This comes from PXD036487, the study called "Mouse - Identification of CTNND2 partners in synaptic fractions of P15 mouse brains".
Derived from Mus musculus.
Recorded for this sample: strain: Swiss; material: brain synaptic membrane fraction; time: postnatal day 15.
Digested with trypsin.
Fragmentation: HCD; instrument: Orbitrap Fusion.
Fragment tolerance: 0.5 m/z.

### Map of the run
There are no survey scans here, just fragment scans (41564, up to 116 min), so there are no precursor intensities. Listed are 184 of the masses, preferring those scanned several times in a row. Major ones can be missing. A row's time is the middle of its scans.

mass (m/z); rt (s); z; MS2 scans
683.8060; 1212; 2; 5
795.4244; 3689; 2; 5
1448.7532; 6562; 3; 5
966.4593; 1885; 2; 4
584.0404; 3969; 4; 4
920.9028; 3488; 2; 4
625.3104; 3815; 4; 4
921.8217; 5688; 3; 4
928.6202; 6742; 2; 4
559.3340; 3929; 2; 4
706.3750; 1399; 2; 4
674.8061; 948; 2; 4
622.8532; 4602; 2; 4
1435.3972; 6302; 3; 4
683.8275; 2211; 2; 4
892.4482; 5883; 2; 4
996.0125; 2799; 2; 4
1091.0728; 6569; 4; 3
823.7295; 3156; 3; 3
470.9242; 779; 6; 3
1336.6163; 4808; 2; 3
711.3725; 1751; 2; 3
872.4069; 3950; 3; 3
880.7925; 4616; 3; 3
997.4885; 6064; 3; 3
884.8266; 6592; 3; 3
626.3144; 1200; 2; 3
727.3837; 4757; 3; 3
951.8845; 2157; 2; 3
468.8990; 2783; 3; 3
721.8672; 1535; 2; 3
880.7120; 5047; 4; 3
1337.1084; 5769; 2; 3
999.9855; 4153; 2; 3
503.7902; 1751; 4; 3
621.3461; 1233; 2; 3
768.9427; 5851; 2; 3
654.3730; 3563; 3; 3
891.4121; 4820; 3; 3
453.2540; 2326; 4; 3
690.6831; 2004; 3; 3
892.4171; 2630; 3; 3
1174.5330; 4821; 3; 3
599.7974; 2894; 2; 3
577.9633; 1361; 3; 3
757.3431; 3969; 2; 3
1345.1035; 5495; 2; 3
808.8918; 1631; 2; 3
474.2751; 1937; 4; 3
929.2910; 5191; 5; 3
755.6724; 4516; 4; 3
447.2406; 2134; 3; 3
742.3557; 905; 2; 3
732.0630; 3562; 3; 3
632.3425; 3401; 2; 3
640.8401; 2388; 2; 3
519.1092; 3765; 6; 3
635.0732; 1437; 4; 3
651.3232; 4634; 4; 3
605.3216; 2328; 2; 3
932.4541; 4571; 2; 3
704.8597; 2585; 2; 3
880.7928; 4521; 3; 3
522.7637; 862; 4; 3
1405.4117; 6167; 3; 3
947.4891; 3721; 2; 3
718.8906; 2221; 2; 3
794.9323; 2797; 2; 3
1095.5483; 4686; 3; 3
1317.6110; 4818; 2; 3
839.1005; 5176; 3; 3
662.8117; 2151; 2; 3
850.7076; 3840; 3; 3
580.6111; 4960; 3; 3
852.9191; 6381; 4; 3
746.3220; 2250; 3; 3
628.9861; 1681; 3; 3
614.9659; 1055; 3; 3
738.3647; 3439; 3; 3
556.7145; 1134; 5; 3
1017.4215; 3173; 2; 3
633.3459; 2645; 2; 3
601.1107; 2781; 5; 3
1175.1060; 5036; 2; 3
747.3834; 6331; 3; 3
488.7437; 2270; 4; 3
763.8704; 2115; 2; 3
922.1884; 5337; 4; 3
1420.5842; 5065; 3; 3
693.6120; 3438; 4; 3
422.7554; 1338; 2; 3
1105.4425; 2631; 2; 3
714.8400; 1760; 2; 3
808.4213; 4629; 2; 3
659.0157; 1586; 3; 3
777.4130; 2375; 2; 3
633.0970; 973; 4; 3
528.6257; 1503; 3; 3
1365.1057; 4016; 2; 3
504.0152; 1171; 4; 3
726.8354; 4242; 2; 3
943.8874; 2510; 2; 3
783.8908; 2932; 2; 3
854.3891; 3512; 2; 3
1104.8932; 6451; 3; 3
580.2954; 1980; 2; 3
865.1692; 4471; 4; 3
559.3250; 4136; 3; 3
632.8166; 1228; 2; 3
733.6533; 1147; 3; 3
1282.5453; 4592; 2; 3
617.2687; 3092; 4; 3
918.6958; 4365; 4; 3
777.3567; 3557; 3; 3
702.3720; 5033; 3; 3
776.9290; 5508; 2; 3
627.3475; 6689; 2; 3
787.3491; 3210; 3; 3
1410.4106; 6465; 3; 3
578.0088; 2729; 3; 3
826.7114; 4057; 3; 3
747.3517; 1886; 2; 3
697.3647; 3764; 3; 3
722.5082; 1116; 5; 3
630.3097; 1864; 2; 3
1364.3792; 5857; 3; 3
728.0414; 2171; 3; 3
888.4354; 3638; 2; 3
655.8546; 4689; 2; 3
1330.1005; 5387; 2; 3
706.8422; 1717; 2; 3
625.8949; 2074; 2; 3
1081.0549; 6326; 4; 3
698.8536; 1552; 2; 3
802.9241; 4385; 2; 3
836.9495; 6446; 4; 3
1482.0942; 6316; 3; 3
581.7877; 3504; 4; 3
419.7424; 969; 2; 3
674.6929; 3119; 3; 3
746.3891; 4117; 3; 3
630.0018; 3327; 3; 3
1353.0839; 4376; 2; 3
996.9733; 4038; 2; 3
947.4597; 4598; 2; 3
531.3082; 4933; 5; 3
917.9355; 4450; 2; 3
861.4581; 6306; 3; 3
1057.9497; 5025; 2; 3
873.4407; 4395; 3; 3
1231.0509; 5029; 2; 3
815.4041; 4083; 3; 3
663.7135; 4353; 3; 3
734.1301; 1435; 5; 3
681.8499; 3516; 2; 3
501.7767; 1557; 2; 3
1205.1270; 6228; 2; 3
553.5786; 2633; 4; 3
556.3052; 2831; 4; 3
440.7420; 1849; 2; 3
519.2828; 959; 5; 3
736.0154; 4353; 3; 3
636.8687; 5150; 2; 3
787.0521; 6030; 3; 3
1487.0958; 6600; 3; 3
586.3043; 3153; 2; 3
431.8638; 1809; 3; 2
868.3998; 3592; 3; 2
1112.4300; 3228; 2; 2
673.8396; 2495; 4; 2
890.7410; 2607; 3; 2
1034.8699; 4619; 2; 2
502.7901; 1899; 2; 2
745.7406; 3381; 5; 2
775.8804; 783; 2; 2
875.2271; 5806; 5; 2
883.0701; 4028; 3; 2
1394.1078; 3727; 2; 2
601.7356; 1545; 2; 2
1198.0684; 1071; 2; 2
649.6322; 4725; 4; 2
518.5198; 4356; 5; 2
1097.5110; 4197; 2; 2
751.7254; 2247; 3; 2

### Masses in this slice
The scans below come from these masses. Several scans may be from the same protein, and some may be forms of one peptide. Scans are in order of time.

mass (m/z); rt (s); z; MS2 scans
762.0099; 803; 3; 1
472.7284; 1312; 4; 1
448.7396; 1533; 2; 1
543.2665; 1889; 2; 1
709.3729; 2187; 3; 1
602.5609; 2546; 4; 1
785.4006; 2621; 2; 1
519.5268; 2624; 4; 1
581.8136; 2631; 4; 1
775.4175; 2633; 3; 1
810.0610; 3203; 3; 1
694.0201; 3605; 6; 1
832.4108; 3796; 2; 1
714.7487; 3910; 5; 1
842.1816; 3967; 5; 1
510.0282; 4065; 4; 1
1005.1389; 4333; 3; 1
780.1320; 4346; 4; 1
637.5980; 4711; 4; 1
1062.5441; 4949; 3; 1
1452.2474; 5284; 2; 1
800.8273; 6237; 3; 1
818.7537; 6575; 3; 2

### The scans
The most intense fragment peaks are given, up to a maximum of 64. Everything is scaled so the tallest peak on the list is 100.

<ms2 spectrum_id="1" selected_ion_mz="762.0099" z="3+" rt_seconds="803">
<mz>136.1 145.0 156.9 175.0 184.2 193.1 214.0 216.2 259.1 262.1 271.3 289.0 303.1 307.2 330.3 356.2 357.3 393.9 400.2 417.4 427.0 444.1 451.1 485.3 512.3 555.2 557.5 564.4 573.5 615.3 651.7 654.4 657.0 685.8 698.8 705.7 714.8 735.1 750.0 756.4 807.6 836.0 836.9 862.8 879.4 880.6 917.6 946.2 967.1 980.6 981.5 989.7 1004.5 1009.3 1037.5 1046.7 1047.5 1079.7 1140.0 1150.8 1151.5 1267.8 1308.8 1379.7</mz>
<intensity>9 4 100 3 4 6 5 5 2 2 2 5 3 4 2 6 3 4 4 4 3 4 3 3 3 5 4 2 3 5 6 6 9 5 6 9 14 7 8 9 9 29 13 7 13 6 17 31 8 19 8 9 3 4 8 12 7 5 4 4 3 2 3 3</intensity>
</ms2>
Assignment: unassigned

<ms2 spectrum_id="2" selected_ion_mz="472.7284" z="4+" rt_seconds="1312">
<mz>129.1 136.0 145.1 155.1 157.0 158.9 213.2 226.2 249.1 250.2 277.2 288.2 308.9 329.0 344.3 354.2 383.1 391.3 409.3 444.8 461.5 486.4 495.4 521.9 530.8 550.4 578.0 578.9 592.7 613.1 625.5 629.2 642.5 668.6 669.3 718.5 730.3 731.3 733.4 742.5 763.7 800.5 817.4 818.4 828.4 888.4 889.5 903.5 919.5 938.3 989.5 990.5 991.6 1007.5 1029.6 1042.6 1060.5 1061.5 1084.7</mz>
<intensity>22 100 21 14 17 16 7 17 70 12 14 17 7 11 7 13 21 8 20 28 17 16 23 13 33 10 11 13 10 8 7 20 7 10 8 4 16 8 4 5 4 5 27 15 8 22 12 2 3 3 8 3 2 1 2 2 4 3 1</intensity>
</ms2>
Assignment: no peptide assigned

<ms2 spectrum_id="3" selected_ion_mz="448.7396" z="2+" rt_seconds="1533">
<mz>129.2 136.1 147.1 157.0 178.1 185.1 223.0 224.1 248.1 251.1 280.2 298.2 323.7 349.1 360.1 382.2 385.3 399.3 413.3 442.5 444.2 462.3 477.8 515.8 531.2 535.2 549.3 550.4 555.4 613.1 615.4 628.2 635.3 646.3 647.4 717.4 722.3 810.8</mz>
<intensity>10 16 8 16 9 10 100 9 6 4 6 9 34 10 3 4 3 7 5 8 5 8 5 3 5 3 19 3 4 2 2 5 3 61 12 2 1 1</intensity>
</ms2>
Assignment: SYPSLTTK - 0.95
Source protein: 116 kDa U5 small nuclear ribonucleoprotein component (Eftud2, O08810)
Peak assignments: 147.1 = y(1) | 248.1 = y(2) | 349.1 = y(3) | 462.3 = y(4) | 549.3 = y(5) | 646.3 = y(6) | 323.7 = y(6)++ | 251.1 = b(2) | 129.2 = y(1)-H2O | 444.2 = y(4)-H2O | 628.2 = y(6)-H2O | 223.0 = a(2) | 722.3 = a(7) | 136.1 = Imm-Y | 550.4 = y(5) M+1 | 647.4 = y(6) M+1

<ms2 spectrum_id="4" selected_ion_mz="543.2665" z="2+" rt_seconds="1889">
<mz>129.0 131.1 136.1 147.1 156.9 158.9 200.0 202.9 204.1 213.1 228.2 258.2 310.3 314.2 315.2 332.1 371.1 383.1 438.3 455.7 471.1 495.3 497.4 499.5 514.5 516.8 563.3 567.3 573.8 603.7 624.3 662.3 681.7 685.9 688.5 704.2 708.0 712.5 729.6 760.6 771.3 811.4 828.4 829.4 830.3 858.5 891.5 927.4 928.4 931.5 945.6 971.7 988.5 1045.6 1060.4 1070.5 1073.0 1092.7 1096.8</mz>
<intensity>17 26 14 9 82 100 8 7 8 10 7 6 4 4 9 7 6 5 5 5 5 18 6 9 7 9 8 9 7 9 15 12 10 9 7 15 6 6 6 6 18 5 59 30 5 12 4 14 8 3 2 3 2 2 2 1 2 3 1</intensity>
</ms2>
Assignment: SAVGFEYQGK - 0.99
Source protein: Src substrate cortactin (Cttn, Q60598)
Peak assignments: 147.1 = y(1) | 204.1 = y(2) | 332.1 = y(3) | 495.3 = y(4) | 624.3 = y(5) | 771.3 = y(6) | 828.4 = y(7) | 927.4 = y(8) | 158.9 = b(2) | 258.2 = b(3) | 315.2 = b(4) | 129.0 = y(1)-H2O | 811.4 = y(7)-NH3 | 131.1 = a(2) | 136.1 = Imm-Y | 829.4 = y(7) M+1 | 928.4 = y(8) M+1

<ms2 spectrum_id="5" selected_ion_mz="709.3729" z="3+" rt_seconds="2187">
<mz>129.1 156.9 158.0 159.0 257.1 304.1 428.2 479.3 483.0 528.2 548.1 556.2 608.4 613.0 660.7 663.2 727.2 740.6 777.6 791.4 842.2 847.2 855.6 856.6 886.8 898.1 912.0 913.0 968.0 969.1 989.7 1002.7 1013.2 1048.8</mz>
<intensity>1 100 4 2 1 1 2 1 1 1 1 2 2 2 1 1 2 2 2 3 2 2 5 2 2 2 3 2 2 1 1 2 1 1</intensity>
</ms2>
Assignment: SRGRVAIDQQLTQQQLNGN - 0.90
Source protein: PHD finger protein 6 (Phf6, Q9D4J7)
Peak assignments: 613.0 = b(11)++ | 727.2 = b(13)++ | 791.4 = b(14)++ | 912.0 = b(16)++

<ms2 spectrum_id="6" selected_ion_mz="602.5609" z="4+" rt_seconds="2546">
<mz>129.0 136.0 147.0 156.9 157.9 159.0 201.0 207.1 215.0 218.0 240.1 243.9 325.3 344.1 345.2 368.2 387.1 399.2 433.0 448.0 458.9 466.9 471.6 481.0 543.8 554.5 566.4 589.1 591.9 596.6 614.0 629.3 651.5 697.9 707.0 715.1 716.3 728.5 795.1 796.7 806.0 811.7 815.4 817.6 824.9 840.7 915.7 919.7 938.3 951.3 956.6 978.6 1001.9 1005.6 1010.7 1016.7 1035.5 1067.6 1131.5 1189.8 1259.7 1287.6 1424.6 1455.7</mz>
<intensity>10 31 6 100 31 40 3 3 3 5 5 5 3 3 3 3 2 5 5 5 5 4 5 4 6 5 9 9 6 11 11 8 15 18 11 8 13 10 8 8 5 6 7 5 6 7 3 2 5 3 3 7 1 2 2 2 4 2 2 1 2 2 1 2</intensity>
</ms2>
Assignment: TERLEVSYQGLDTENQRLQK - 0.99
Source protein: Girdin (Ccdc88a, Q5SNZ0)
Peak assignments: 147.0 = y(1) | 1016.7 = y(8) | 1131.5 = y(9) | 566.4 = y(9)++ | 651.5 = y(11)++ | 715.1 = y(12)++ | 840.7 = y(14)++ | 387.1 = b(3) | 629.3 = b(5) | 728.5 = b(6) | 815.4 = b(7) | 978.6 = b(8) | 811.7 = b(14)++ | 129.0 = y(1)-H2O | 614.0 = y(10)-H2O++ | 136.0 = Imm-Y

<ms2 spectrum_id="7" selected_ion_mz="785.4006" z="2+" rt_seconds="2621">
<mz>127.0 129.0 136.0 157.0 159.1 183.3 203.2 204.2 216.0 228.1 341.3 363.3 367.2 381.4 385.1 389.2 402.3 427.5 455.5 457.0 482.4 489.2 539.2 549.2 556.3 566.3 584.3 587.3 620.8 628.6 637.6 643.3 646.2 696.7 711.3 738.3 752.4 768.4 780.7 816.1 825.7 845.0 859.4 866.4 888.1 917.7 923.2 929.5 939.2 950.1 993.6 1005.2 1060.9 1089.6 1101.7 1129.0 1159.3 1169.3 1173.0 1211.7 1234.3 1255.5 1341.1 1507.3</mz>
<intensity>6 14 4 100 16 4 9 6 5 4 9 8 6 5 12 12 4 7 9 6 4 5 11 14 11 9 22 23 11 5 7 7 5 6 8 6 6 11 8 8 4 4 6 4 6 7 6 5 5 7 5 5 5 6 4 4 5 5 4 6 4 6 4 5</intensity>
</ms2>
Assignment: RLPGVNMFEQGHGK - 0.90
Source protein: Membrane-bound transcription factor site-1 protease (Mbtps1, Q9WTZ2)
Peak assignments: 341.3 = y(3) | 367.2 = b(3) | 768.4 = b(7) | 385.1 = b(7)++ | 381.4 = y(4)-NH3 | 1211.7 = b(11)-H2O | 129.0 = a(1) or y(1)-H2O

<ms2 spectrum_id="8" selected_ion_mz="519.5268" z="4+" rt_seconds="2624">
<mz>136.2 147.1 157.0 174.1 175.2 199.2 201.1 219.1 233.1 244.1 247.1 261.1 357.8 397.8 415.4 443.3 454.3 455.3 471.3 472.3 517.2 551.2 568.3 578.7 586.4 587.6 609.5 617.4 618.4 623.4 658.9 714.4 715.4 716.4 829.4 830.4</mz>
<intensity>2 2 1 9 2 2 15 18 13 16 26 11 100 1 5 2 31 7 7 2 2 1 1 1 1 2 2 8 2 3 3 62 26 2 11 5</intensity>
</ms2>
Assignment: RVREAQSFISAAIEPESGK - 0.90
Source protein: Splicing regulatory glutamine/lysine-rich protein 1 (Srek1, Q8BZX4)
Peak assignments: 517.2 = y(5) | 623.4 = b(11)++ | 658.9 = b(12)++

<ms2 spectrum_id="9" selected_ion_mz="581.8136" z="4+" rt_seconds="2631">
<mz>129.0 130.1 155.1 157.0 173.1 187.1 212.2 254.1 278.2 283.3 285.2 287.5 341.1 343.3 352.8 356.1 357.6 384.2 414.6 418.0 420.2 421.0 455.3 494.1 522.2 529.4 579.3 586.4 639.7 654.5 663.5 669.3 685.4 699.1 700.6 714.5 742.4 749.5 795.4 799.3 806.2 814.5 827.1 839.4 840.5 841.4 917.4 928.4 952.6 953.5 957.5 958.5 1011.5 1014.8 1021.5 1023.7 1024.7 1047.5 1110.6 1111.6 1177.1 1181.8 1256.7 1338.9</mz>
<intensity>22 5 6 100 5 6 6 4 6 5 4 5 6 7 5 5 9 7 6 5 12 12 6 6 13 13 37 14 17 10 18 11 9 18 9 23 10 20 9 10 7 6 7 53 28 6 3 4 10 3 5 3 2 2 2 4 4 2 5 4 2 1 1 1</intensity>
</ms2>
Assignment: KAPGTQMLTAGSASALPGVGPREK - 0.99
Source protein: Oxysterol-binding protein (Osbpl7, A2A716)
Peak assignments: 529.4 = y(4) | 586.4 = y(5) | 685.4 = y(6) | 343.3 = y(6)++ | 742.4 = y(7) | 839.4 = y(8) | 420.2 = y(8)++ | 952.6 = y(9) | 1023.7 = y(10) | 1110.6 = y(11) | 1181.8 = y(12) | 663.5 = y(14)++ | 699.1 = y(15)++ | 749.5 = y(16)++ | 806.2 = y(17)++ | 1014.8 = y(21)++ | 455.3 = b(5) | 714.5 = b(7) | 357.6 = b(7)++ | 928.4 = b(9) | 129.0 = y(1)-H2O | 654.5 = y(14)-H2O++ | 840.5 = y(8) M+1 | 953.5 = y(9) M+1 | 1111.6 = y(11) M+1

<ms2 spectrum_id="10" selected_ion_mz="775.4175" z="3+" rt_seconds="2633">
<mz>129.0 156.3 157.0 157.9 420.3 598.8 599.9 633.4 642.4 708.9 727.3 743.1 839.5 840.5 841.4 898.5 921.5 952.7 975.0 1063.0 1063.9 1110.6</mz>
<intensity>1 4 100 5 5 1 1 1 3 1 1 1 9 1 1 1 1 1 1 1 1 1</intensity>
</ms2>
Assignment: KAPGTQMLTAGSASALPGVGPREK - 0.60; else something unlisted - 0.40
Source protein: Oxysterol-binding protein (Osbpl7, A2A716), if the peptide is right
Peak assignments: 839.5 = y(8) | 420.3 = y(8)++ | 642.4 = b(14)-H2O++ | 840.5 = y(8) M+1

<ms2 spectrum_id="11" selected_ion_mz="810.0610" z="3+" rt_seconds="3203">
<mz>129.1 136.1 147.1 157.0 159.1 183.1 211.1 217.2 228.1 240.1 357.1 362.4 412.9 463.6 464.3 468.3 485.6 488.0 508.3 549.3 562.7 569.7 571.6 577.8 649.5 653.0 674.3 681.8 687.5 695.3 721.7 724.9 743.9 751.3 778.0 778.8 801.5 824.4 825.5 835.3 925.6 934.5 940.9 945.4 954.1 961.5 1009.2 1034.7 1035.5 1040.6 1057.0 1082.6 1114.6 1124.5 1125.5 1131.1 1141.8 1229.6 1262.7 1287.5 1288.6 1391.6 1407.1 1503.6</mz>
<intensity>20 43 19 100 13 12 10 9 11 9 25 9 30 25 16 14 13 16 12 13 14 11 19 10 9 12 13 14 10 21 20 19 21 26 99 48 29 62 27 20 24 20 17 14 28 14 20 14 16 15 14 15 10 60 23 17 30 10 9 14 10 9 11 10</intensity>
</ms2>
Assignment: AEWRSSYEDYTDTPLEKPLK - 0.99
Source protein: Bromodomain-containing protein 9 (Brd9, Q3UQU0)
Peak assignments: 147.1 = y(1) | 357.1 = y(3) | 824.4 = y(7) | 412.9 = y(7)++ | 925.6 = y(8) | 1040.6 = y(9) | 653.0 = y(11)++ | 1114.6 = y(18)++ | 1124.5 = b(9) | 1287.5 = b(10) | 695.3 = b(11)++ | 1503.6 = b(12) | 129.1 = y(1)-H2O | 183.1 = b(2)-H2O | 571.6 = y(10)++ or y(14)+++ | 1141.8 = b(19)++ or y(10) | 136.1 = Imm-Y | 159.1 = Imm-W | 825.5 = y(7) M+1 | 1125.5 = b(9) M+1 | 1288.6 = b(10) M+1

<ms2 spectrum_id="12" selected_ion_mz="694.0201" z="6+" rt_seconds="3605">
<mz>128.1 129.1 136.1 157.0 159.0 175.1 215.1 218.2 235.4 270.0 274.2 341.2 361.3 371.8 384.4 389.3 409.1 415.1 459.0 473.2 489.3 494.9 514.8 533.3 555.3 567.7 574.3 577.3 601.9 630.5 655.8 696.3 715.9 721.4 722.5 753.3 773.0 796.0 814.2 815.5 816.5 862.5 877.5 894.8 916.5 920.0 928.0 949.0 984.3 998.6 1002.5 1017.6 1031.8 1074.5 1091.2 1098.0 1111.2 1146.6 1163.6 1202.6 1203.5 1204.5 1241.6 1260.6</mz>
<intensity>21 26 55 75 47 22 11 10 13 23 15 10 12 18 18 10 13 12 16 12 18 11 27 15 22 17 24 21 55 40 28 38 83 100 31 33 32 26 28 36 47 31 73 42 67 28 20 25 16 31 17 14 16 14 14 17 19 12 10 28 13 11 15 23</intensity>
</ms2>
Assignment: ITPSQTESGTSLGFLERTRELPEEGTVHTQVAGTWVSR picked at isotope +2 - 0.60; else something unlisted - 0.40
Source protein: Protein HEG homolog 1 (Heg1, E9Q7X6), if the peptide is right
Peak assignments: 175.1 = y(1) | 361.3 = y(3) | 274.2 = y(4)++ | 1241.6 = y(11) | 721.4 = y(13)++ | 215.1 = b(2) | 1002.5 = b(10) | 1202.6 = b(12) | 1031.8 = b(19)++ | 157.0 = y(1)-H2O or b(3)++ | 984.3 = y(18)++ or b(10)-H2O | 159.0 = Imm-W | 1203.5 = b(12) M+1

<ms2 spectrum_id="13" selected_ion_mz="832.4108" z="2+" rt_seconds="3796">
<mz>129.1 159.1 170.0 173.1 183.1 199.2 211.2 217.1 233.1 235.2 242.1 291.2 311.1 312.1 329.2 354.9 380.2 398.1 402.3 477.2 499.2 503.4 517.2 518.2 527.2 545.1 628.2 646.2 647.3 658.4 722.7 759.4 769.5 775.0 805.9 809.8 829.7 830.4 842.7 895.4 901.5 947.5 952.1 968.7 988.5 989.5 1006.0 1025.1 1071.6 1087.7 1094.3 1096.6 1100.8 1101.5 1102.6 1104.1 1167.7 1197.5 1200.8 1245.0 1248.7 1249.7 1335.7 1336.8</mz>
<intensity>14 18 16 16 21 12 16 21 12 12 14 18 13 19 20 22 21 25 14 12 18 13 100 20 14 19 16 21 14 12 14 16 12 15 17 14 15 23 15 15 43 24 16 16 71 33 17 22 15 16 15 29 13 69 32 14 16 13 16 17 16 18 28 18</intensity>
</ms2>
Assignment: EAQSFISAAIEPESGK - 0.99
Source protein: Splicing regulatory glutamine/lysine-rich protein 1 (Srek1, Q8BZX4)
Peak assignments: 291.2 = y(3) | 517.2 = y(5) | 646.2 = y(6) | 759.4 = y(7) | 830.4 = y(8) | 901.5 = y(9) | 988.5 = y(10) | 1101.5 = y(11) | 1248.7 = y(12) | 1335.7 = y(13) | 329.2 = b(3) | 129.1 = y(1)-H2O | 628.2 = y(6)-H2O | 183.1 = b(2)-H2O | 311.1 = b(3)-H2O | 312.1 = b(3)-NH3 | 173.1 = a(2) | 518.2 = y(5) M+1 | 989.5 = y(10) M+1 | 1102.6 = y(11) M+1 | 1336.8 = y(13) M+1

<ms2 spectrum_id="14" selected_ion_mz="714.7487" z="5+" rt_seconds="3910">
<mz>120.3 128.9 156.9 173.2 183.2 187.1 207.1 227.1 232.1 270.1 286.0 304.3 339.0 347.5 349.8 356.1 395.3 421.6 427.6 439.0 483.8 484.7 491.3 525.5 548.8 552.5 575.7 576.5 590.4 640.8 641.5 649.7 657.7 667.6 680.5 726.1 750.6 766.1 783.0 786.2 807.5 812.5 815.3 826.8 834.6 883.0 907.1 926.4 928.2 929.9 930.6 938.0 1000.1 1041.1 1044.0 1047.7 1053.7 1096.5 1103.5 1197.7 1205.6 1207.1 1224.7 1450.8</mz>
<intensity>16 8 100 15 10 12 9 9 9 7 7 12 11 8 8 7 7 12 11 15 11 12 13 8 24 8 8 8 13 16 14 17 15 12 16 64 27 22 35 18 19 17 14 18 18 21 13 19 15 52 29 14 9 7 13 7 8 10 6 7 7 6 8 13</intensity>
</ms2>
Assignment: RLHSLSISSDTTADSFSSLNPEEQEALYMKGR - 0.99
Source protein: Oxysterol-binding protein (Osbpl7, A2A716)
Peak assignments: 232.1 = y(2) | 491.3 = y(4) | 1224.7 = y(10) | 1450.8 = y(12) | 726.1 = y(12)++ | 883.0 = y(15)++ | 926.4 = y(16)++ | 1000.1 = y(17)++ | 1044.0 = y(18)++ | 270.1 = b(2) | 304.3 = b(5)++ | 347.5 = b(6)++ | 807.5 = b(7) | 1096.5 = b(10) | 1197.7 = b(11) | 156.9 = y(1)-H2O | 938.0 = b(18)-H2O++ | 548.8 = b(10)++ or y(9)++ | 783.0 = b(22)+++ or y(13)++ | 120.3 = Imm-F

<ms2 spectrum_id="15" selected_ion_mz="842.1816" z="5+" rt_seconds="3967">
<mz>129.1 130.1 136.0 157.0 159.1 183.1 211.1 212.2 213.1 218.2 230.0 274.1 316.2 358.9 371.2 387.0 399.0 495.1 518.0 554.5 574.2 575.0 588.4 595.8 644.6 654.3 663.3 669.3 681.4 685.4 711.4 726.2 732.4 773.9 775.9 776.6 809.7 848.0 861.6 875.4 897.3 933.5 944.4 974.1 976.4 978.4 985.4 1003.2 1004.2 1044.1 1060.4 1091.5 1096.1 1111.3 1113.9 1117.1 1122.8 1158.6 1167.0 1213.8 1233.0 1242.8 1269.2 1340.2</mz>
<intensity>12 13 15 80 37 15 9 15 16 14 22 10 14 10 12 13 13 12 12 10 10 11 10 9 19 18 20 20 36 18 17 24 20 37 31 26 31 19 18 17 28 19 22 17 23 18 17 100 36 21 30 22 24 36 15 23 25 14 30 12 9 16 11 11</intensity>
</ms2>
Assignment: ASAGHAVSITQDDGGADDWETDPDFVNDVSEKEQRWGAK picked at isotope +3 - 0.90
Source protein: Src substrate cortactin (Cttn, Q60598)
Peak assignments: 218.2 = y(2) | 773.9 = y(13)++ | 1003.2 = y(17)++ | 1111.3 = y(19)++ | 230.0 = b(3) | 495.1 = b(6) | 681.4 = b(8) | 129.1 = y(1)-H2O | 130.1 = y(1)-NH3 | 212.2 = b(3)-H2O | 663.3 = b(8)-H2O | 1091.5 = b(22)-H2O++

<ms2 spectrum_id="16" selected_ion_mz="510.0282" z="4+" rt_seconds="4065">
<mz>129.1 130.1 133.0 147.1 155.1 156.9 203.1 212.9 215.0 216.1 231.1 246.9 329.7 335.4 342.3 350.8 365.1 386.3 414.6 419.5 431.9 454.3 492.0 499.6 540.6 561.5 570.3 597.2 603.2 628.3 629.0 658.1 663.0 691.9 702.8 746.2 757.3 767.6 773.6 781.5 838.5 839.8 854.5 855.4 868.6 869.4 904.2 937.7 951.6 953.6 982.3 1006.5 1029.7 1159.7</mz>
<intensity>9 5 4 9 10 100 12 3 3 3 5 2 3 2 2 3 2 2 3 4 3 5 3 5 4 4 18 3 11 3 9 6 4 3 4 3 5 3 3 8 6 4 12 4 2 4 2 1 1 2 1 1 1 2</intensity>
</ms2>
Assignment: VMVPSRDSDVIGFRLFAK - 0.99
Source protein: Intermembrane lipid transfer protein VPS13C (Vps13c, Q8BX70)
Peak assignments: 147.1 = y(1) | 365.1 = y(3) | 781.5 = y(6) | 838.5 = y(7) | 951.6 = y(8) | 570.3 = y(15)+++ | 904.2 = y(16)++ | 603.2 = y(16)+++ | 231.1 = b(2) | 629.0 = b(12)++ | 129.1 = y(1)-H2O | 156.9 = b(3)-H2O++ | 203.1 = a(2) | 854.5 = y(15)++ or b(8)-H2O

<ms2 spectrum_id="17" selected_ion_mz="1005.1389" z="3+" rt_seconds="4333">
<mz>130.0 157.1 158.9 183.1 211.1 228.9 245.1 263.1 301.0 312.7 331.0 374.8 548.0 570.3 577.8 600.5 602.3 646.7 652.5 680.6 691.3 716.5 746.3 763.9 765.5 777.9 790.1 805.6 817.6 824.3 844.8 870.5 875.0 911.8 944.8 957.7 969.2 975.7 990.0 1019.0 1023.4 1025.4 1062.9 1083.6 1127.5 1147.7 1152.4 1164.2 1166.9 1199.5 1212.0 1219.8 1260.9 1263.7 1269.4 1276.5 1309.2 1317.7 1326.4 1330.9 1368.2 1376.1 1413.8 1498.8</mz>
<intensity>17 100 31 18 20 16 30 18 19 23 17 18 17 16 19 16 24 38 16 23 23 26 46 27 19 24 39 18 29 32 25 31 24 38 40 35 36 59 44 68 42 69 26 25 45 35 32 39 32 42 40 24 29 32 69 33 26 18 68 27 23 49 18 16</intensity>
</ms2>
Assignment: unidentified

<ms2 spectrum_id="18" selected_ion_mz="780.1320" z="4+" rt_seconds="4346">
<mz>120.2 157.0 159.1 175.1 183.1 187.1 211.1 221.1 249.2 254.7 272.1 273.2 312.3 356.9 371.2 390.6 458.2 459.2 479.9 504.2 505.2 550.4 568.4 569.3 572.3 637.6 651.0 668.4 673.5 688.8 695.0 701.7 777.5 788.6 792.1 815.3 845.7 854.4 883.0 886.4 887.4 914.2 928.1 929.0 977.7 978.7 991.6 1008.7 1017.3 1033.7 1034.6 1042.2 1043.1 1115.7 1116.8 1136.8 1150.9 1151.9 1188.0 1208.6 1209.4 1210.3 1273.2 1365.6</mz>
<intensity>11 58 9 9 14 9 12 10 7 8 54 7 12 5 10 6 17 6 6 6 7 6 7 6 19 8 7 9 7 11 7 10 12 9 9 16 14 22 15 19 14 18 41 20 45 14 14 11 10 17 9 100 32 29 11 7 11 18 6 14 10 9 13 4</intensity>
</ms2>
Assignment: FVRMAGDETQPTRFAFVEFADQNSVPR picked at isotope +2 - 0.95
Source protein: Splicing regulatory glutamine/lysine-rich protein 1 (Srek1, Q8BZX4)
Peak assignments: 175.1 = y(1) | 272.1 = y(2) | 371.2 = y(3) | 458.2 = y(4) | 572.3 = y(5) | 815.3 = y(7) | 886.4 = y(8) | 777.5 = b(7) | 504.2 = b(9)++ | 568.4 = b(10)++ | 854.4 = b(15)++ | 928.1 = b(16)++ | 977.7 = b(17)++ | 1042.2 = b(18)++ | 695.0 = b(18)+++ | 1115.7 = b(19)++ | 1150.9 = b(20)++ | 1208.6 = b(21)++ | 157.0 = y(1)-H2O | 883.0 = y(15)-H2O++ | 459.2 = y(4) M+1 | 887.4 = y(8) M+1

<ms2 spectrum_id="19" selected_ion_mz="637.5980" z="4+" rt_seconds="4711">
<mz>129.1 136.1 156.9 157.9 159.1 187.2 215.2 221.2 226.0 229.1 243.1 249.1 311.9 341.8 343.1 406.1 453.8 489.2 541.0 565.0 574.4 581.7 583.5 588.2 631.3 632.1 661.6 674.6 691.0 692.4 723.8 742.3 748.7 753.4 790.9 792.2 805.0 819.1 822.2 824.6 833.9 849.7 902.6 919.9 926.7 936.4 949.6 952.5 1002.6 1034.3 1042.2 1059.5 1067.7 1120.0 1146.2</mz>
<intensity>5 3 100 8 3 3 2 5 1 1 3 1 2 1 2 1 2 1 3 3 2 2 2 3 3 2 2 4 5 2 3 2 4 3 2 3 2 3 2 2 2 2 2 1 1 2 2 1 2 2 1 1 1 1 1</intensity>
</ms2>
Assignment: not identified

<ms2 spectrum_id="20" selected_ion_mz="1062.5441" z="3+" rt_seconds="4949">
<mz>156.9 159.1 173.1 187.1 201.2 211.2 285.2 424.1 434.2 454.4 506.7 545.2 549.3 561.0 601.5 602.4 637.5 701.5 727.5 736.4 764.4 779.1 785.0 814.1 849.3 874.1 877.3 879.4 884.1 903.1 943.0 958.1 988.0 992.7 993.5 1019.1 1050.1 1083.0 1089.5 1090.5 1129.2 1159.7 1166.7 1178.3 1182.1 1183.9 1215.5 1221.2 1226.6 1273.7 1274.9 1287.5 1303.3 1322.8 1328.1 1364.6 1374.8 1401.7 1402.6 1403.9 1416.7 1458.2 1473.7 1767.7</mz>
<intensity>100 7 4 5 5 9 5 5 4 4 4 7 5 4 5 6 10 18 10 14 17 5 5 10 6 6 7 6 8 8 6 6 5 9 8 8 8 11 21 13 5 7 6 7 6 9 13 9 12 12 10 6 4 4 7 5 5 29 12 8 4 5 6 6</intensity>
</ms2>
Assignment: SLPGSALELRYSQAPTLPSGAPLDPYGAGSGR - 0.90
Source protein: Liprin-alpha-3 (Ppfia3, P60469)
Peak assignments: 764.4 = y(8) | 879.4 = y(9) | 992.7 = y(10) | 1089.5 = y(11) | 545.2 = y(11)++ | 1401.7 = y(15) | 701.5 = y(15)++ | 201.2 = b(2) | 1473.7 = b(14) | 156.9 = y(1)-H2O | 173.1 = a(2) | 727.5 = a(8) | 1374.8 = a(13) | 1090.5 = y(11) M+1

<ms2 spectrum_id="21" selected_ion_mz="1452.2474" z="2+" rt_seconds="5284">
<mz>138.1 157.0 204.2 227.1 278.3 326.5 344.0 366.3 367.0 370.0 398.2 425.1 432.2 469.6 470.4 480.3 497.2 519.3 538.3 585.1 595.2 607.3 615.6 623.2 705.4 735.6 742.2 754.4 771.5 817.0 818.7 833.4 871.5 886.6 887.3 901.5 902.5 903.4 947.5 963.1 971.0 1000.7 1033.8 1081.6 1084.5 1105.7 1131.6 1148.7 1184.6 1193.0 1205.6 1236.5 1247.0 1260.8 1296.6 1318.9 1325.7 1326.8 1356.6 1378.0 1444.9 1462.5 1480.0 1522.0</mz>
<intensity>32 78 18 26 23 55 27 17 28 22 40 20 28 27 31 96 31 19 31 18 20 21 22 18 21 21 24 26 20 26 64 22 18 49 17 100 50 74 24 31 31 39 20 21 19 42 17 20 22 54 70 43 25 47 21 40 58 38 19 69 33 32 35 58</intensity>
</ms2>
Assignment: QAALLGSEDPAAEEPVPEVVPVQVETTK - 0.90
Source protein: a variant or close relative of Bromodomain-containing protein 9 (Brd9, Q3UQU0)
Peak assignments: 705.4 = y(6) | 901.5 = y(8) | 1000.7 = y(9) | 1325.7 = y(12) | 1522.0 = y(14) | 1260.8 = y(24)++ | 497.2 = b(5) | 817.0 = y(15)-H2O++ | 366.3 = b(4)-H2O | 480.3 = b(5)-NH3 | 469.6 = a(5) | 902.5 = y(8) M+1 | 1326.8 = y(12) M+1

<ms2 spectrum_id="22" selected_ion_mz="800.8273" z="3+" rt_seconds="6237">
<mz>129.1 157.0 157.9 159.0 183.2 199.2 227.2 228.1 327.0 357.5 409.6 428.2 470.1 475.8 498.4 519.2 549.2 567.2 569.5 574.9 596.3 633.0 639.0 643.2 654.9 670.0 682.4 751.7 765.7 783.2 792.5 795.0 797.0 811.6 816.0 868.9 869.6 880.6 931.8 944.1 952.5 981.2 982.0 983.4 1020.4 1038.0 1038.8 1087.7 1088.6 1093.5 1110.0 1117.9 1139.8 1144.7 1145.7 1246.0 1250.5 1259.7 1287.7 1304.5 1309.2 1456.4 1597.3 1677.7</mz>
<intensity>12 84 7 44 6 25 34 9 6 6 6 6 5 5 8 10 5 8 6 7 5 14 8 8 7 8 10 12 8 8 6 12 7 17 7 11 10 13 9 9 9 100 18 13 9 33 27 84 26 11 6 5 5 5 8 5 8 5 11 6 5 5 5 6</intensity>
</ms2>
Assignment: IIVNPQTILRINTIEIAPRLL - 0.98
Source protein: Large ribosomal subunit protein bL21m (Mrpl21, Q9D1N9)
Peak assignments: 498.4 = y(4) | 569.5 = y(5) | 682.4 = y(6) | 811.6 = y(7) | 1139.8 = y(10) | 868.9 = y(15)++ | 981.2 = y(17)++ | 1038.0 = y(18)++ | 1087.7 = y(19)++ | 1144.7 = y(20)++ | 227.2 = b(2) | 574.9 = b(10)++ | 952.5 = b(17)++ | 199.2 = a(2) | 795.0 = p-H2O+++

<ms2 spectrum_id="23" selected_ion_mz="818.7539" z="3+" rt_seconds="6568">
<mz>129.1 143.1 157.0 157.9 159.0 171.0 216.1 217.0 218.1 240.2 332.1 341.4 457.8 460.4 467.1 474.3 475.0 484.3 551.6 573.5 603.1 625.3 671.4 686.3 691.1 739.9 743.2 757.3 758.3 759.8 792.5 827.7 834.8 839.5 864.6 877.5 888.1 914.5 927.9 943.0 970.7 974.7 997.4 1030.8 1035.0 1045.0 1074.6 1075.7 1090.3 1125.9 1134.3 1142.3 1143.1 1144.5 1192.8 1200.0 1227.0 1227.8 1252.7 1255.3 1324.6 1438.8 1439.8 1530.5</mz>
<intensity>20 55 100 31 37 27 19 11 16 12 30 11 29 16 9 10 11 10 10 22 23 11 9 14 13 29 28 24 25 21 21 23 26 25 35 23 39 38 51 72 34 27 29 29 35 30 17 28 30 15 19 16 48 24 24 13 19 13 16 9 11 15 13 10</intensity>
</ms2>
Assignment: GLSEDVSISKFFDDPMLLELAK - 0.99
Source protein: 116 kDa U5 small nuclear ribonucleoprotein component (Eftud2, O08810)
Peak assignments: 218.1 = y(2) | 460.4 = y(4) | 686.3 = y(6) | 914.5 = y(8) | 457.8 = y(8)++ | 1144.5 = y(10) | 1438.8 = y(12) | 827.7 = y(14)++ | 927.9 = y(16)++ | 1035.0 = y(18)++ | 171.0 = b(2) | 888.1 = b(9) | 129.1 = y(1)-H2O | 240.2 = b(3)-H2O | 484.3 = b(5)-H2O | 143.1 = a(2) | 573.5 = y(5) or b(11)-H2O++ | 1439.8 = y(12) M+1

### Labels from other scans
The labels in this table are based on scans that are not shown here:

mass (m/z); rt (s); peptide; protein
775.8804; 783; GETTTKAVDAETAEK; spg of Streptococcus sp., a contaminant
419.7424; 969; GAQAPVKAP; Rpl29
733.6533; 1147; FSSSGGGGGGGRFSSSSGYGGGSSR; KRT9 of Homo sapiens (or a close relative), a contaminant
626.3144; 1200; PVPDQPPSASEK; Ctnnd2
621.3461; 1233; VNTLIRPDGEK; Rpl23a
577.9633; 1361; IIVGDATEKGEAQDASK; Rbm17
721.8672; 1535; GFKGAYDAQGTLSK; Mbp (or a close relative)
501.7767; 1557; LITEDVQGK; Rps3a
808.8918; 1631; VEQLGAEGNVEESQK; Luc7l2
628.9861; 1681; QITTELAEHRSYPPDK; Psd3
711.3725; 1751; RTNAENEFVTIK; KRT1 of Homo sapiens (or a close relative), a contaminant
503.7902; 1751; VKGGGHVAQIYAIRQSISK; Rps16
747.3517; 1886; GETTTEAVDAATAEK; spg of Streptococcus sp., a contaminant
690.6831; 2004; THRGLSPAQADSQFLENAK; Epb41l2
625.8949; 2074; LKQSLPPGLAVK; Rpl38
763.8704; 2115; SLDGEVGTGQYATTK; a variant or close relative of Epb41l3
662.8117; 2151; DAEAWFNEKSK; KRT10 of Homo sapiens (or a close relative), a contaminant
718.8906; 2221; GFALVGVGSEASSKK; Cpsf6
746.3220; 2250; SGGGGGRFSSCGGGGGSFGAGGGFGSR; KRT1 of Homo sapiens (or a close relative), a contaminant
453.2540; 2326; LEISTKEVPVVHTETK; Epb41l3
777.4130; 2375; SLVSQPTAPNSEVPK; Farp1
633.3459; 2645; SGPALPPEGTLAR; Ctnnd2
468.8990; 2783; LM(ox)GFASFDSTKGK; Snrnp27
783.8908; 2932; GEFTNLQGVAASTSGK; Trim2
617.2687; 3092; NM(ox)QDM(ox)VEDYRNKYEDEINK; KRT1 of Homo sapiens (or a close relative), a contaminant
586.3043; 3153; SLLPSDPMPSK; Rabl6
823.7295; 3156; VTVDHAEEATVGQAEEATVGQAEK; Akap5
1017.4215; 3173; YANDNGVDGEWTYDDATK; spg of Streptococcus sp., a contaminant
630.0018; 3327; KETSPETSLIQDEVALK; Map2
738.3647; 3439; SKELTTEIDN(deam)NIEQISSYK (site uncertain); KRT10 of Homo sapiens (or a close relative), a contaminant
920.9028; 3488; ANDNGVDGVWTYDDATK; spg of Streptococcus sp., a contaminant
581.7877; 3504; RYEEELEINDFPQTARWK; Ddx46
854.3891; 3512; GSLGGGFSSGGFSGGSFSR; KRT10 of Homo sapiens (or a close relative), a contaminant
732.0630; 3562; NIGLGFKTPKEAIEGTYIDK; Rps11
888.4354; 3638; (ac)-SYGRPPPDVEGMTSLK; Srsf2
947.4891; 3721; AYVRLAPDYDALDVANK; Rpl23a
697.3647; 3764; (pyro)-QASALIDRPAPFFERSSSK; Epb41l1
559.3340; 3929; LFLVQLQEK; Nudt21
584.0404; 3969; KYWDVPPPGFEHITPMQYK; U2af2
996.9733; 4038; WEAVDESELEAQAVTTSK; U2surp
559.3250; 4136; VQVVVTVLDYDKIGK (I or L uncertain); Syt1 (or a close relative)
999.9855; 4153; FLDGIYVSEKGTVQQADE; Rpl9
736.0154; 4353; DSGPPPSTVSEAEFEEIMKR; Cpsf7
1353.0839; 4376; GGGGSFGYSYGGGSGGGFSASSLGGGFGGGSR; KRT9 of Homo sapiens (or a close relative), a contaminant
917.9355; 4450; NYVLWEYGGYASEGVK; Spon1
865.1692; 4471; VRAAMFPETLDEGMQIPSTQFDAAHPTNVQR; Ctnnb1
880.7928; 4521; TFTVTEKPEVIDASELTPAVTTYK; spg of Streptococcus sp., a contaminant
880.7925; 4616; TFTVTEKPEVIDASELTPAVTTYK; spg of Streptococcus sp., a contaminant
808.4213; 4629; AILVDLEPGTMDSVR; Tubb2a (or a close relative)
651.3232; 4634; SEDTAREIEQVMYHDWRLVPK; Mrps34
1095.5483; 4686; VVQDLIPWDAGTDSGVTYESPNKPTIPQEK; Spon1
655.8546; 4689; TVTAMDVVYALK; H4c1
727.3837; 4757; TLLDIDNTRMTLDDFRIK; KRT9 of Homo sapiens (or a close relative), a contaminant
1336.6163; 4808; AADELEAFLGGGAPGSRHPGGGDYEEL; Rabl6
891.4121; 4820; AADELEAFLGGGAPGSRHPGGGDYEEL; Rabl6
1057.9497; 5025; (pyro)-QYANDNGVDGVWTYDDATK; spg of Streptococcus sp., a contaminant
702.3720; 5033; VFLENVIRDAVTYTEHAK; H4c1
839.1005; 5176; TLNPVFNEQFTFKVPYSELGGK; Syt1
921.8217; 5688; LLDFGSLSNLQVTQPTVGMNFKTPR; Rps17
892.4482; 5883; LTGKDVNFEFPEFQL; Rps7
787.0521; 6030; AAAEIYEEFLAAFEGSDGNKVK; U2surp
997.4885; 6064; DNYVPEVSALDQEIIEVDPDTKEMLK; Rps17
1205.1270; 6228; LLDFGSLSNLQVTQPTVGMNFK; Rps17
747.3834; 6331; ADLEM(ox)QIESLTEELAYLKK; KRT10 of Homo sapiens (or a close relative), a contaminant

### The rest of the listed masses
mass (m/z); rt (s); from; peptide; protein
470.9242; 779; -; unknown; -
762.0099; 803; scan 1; unknown; -
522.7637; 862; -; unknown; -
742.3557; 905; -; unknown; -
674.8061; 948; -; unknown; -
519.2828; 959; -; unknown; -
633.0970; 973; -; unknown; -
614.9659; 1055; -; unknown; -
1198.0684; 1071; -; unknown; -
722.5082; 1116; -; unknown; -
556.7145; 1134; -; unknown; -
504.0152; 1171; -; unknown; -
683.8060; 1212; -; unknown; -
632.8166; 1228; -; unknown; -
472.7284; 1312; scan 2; unknown; -
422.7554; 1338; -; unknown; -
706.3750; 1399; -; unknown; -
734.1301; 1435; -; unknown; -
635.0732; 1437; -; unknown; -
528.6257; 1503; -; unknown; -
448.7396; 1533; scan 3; SYPSLTTK; Eftud2
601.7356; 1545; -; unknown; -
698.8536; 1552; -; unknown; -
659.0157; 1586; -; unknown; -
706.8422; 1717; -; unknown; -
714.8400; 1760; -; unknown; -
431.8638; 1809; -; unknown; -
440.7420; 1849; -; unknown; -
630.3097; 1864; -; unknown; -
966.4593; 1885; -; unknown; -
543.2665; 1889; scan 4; SAVGFEYQGK; Cttn
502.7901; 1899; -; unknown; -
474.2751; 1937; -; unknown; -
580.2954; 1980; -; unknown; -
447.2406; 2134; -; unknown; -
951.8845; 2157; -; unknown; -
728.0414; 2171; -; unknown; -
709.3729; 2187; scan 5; SRGRVAIDQQLTQQQLNGN; Phf6
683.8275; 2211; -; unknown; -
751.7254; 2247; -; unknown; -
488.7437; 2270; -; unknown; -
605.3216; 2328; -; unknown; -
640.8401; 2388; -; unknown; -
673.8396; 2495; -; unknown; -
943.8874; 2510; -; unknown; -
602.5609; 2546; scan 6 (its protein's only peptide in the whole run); TERLEVSYQGLDTENQRLQK; Ccdc88a (rests on one peptide)
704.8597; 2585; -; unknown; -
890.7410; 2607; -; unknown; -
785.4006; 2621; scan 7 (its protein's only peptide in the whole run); RLPGVNMFEQGHGK; Mbtps1 (rests on one peptide)
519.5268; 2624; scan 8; RVREAQSFISAAIEPESGK; Srek1
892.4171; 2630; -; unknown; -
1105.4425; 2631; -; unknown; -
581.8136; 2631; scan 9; KAPGTQMLTAGSASALPGVGPREK; Osbpl7
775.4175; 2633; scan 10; KAPGTQMLTAGSASALPGVGPREK (uncertain); Osbpl7, if the peptide is right
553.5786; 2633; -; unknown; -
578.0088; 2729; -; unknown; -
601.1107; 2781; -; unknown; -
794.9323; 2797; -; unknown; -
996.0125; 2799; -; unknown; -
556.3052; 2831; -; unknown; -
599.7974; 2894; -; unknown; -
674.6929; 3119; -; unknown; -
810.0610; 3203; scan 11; AEWRSSYEDYTDTPLEKPLK; Brd9
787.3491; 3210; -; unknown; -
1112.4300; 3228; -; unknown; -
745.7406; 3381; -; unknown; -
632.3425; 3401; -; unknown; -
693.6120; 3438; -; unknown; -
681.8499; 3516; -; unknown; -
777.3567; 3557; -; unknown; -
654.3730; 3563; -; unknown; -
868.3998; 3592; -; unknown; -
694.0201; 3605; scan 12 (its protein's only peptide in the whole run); ITPSQTESGTSLGFLERTRELPEEGTVHTQVAGTWVSR picked at isotope +2 (uncertain); Heg1, if the peptide is right (rests on one peptide)
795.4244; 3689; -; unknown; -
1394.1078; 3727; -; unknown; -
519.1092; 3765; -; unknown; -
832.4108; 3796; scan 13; EAQSFISAAIEPESGK; Srek1
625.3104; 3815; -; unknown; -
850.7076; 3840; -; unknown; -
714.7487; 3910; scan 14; RLHSLSISSDTTADSFSSLNPEEQEALYMKGR; Osbpl7
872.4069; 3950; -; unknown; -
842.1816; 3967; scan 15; ASAGHAVSITQDDGGADDWETDPDFVNDVSEKEQRWGAK picked at isotope +3; Cttn
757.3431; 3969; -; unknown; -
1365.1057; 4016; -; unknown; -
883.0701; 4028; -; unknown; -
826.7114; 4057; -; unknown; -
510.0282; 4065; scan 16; VMVPSRDSDVIGFRLFAK; Vps13c
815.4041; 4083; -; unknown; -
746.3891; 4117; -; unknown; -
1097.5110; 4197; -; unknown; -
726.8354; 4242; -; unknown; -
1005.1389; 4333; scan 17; unknown; -
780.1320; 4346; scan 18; FVRMAGDETQPTRFAFVEFADQNSVPR picked at isotope +2; Srek1
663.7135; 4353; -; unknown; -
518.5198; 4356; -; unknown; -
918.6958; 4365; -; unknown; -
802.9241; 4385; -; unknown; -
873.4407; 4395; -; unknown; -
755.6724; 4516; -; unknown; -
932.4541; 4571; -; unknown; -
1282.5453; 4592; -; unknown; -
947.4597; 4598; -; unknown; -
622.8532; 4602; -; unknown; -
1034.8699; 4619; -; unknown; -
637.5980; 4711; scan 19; unknown; -
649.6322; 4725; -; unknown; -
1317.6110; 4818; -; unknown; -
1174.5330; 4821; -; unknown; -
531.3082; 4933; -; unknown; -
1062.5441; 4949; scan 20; SLPGSALELRYSQAPTLPSGAPLDPYGAGSGR; Ppfia3
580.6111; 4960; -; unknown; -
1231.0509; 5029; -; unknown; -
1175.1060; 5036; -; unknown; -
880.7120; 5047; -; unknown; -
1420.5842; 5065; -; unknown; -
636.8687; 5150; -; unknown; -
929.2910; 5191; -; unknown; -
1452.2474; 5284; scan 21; QAALLGSEDPAAEEPVPEVVPVQVETTK; a variant or close relative of Brd9
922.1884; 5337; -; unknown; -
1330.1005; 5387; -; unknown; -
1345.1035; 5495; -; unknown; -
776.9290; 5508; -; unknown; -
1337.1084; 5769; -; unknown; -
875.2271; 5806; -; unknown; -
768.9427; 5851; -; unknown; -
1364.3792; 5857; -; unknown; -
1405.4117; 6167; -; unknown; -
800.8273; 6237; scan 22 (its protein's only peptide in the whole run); IIVNPQTILRINTIEIAPRLL; Mrpl21 (rests on one peptide)
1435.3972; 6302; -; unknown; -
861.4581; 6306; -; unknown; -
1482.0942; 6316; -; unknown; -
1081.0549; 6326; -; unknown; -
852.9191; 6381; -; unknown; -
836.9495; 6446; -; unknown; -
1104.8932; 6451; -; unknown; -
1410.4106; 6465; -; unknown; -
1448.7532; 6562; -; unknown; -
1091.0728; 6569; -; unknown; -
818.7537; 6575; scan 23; GLSEDVSISKFFDDPMLLELAK; Eftud2
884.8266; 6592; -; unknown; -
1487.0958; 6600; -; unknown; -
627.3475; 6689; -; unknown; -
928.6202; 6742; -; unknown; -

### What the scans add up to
- Scans 3 and 23: 2 peptides of 116 kDa U5 small nuclear ribonucleoprotein component (Eftud2, O08810). These scans cover residues 612-619 and 941-962 of its 971 residues.
- Scans 4 and 15: 2 peptides of Src substrate cortactin (Cttn, Q60598). These scans cover residues 4-42 and 135-144 of its 546 residues.
- Scans 8, 13 and 18: 3 peptides of Splicing regulatory glutamine/lysine-rich protein 1 (Srek1, Q8BZX4). These scans cover residues 98-124 and 168-186 of its 494 residues.
- Scans 9 and 14: 2 peptides of Oxysterol-binding protein (Osbpl7, A2A716). These scans cover residues 155-178 and 346-377 of its 837 residues. Scan 10 may belong here too.
- Scans 11 and 21: 2 peptides of Bromodomain-containing protein 9 (Brd9, Q3UQU0) or of its close relatives.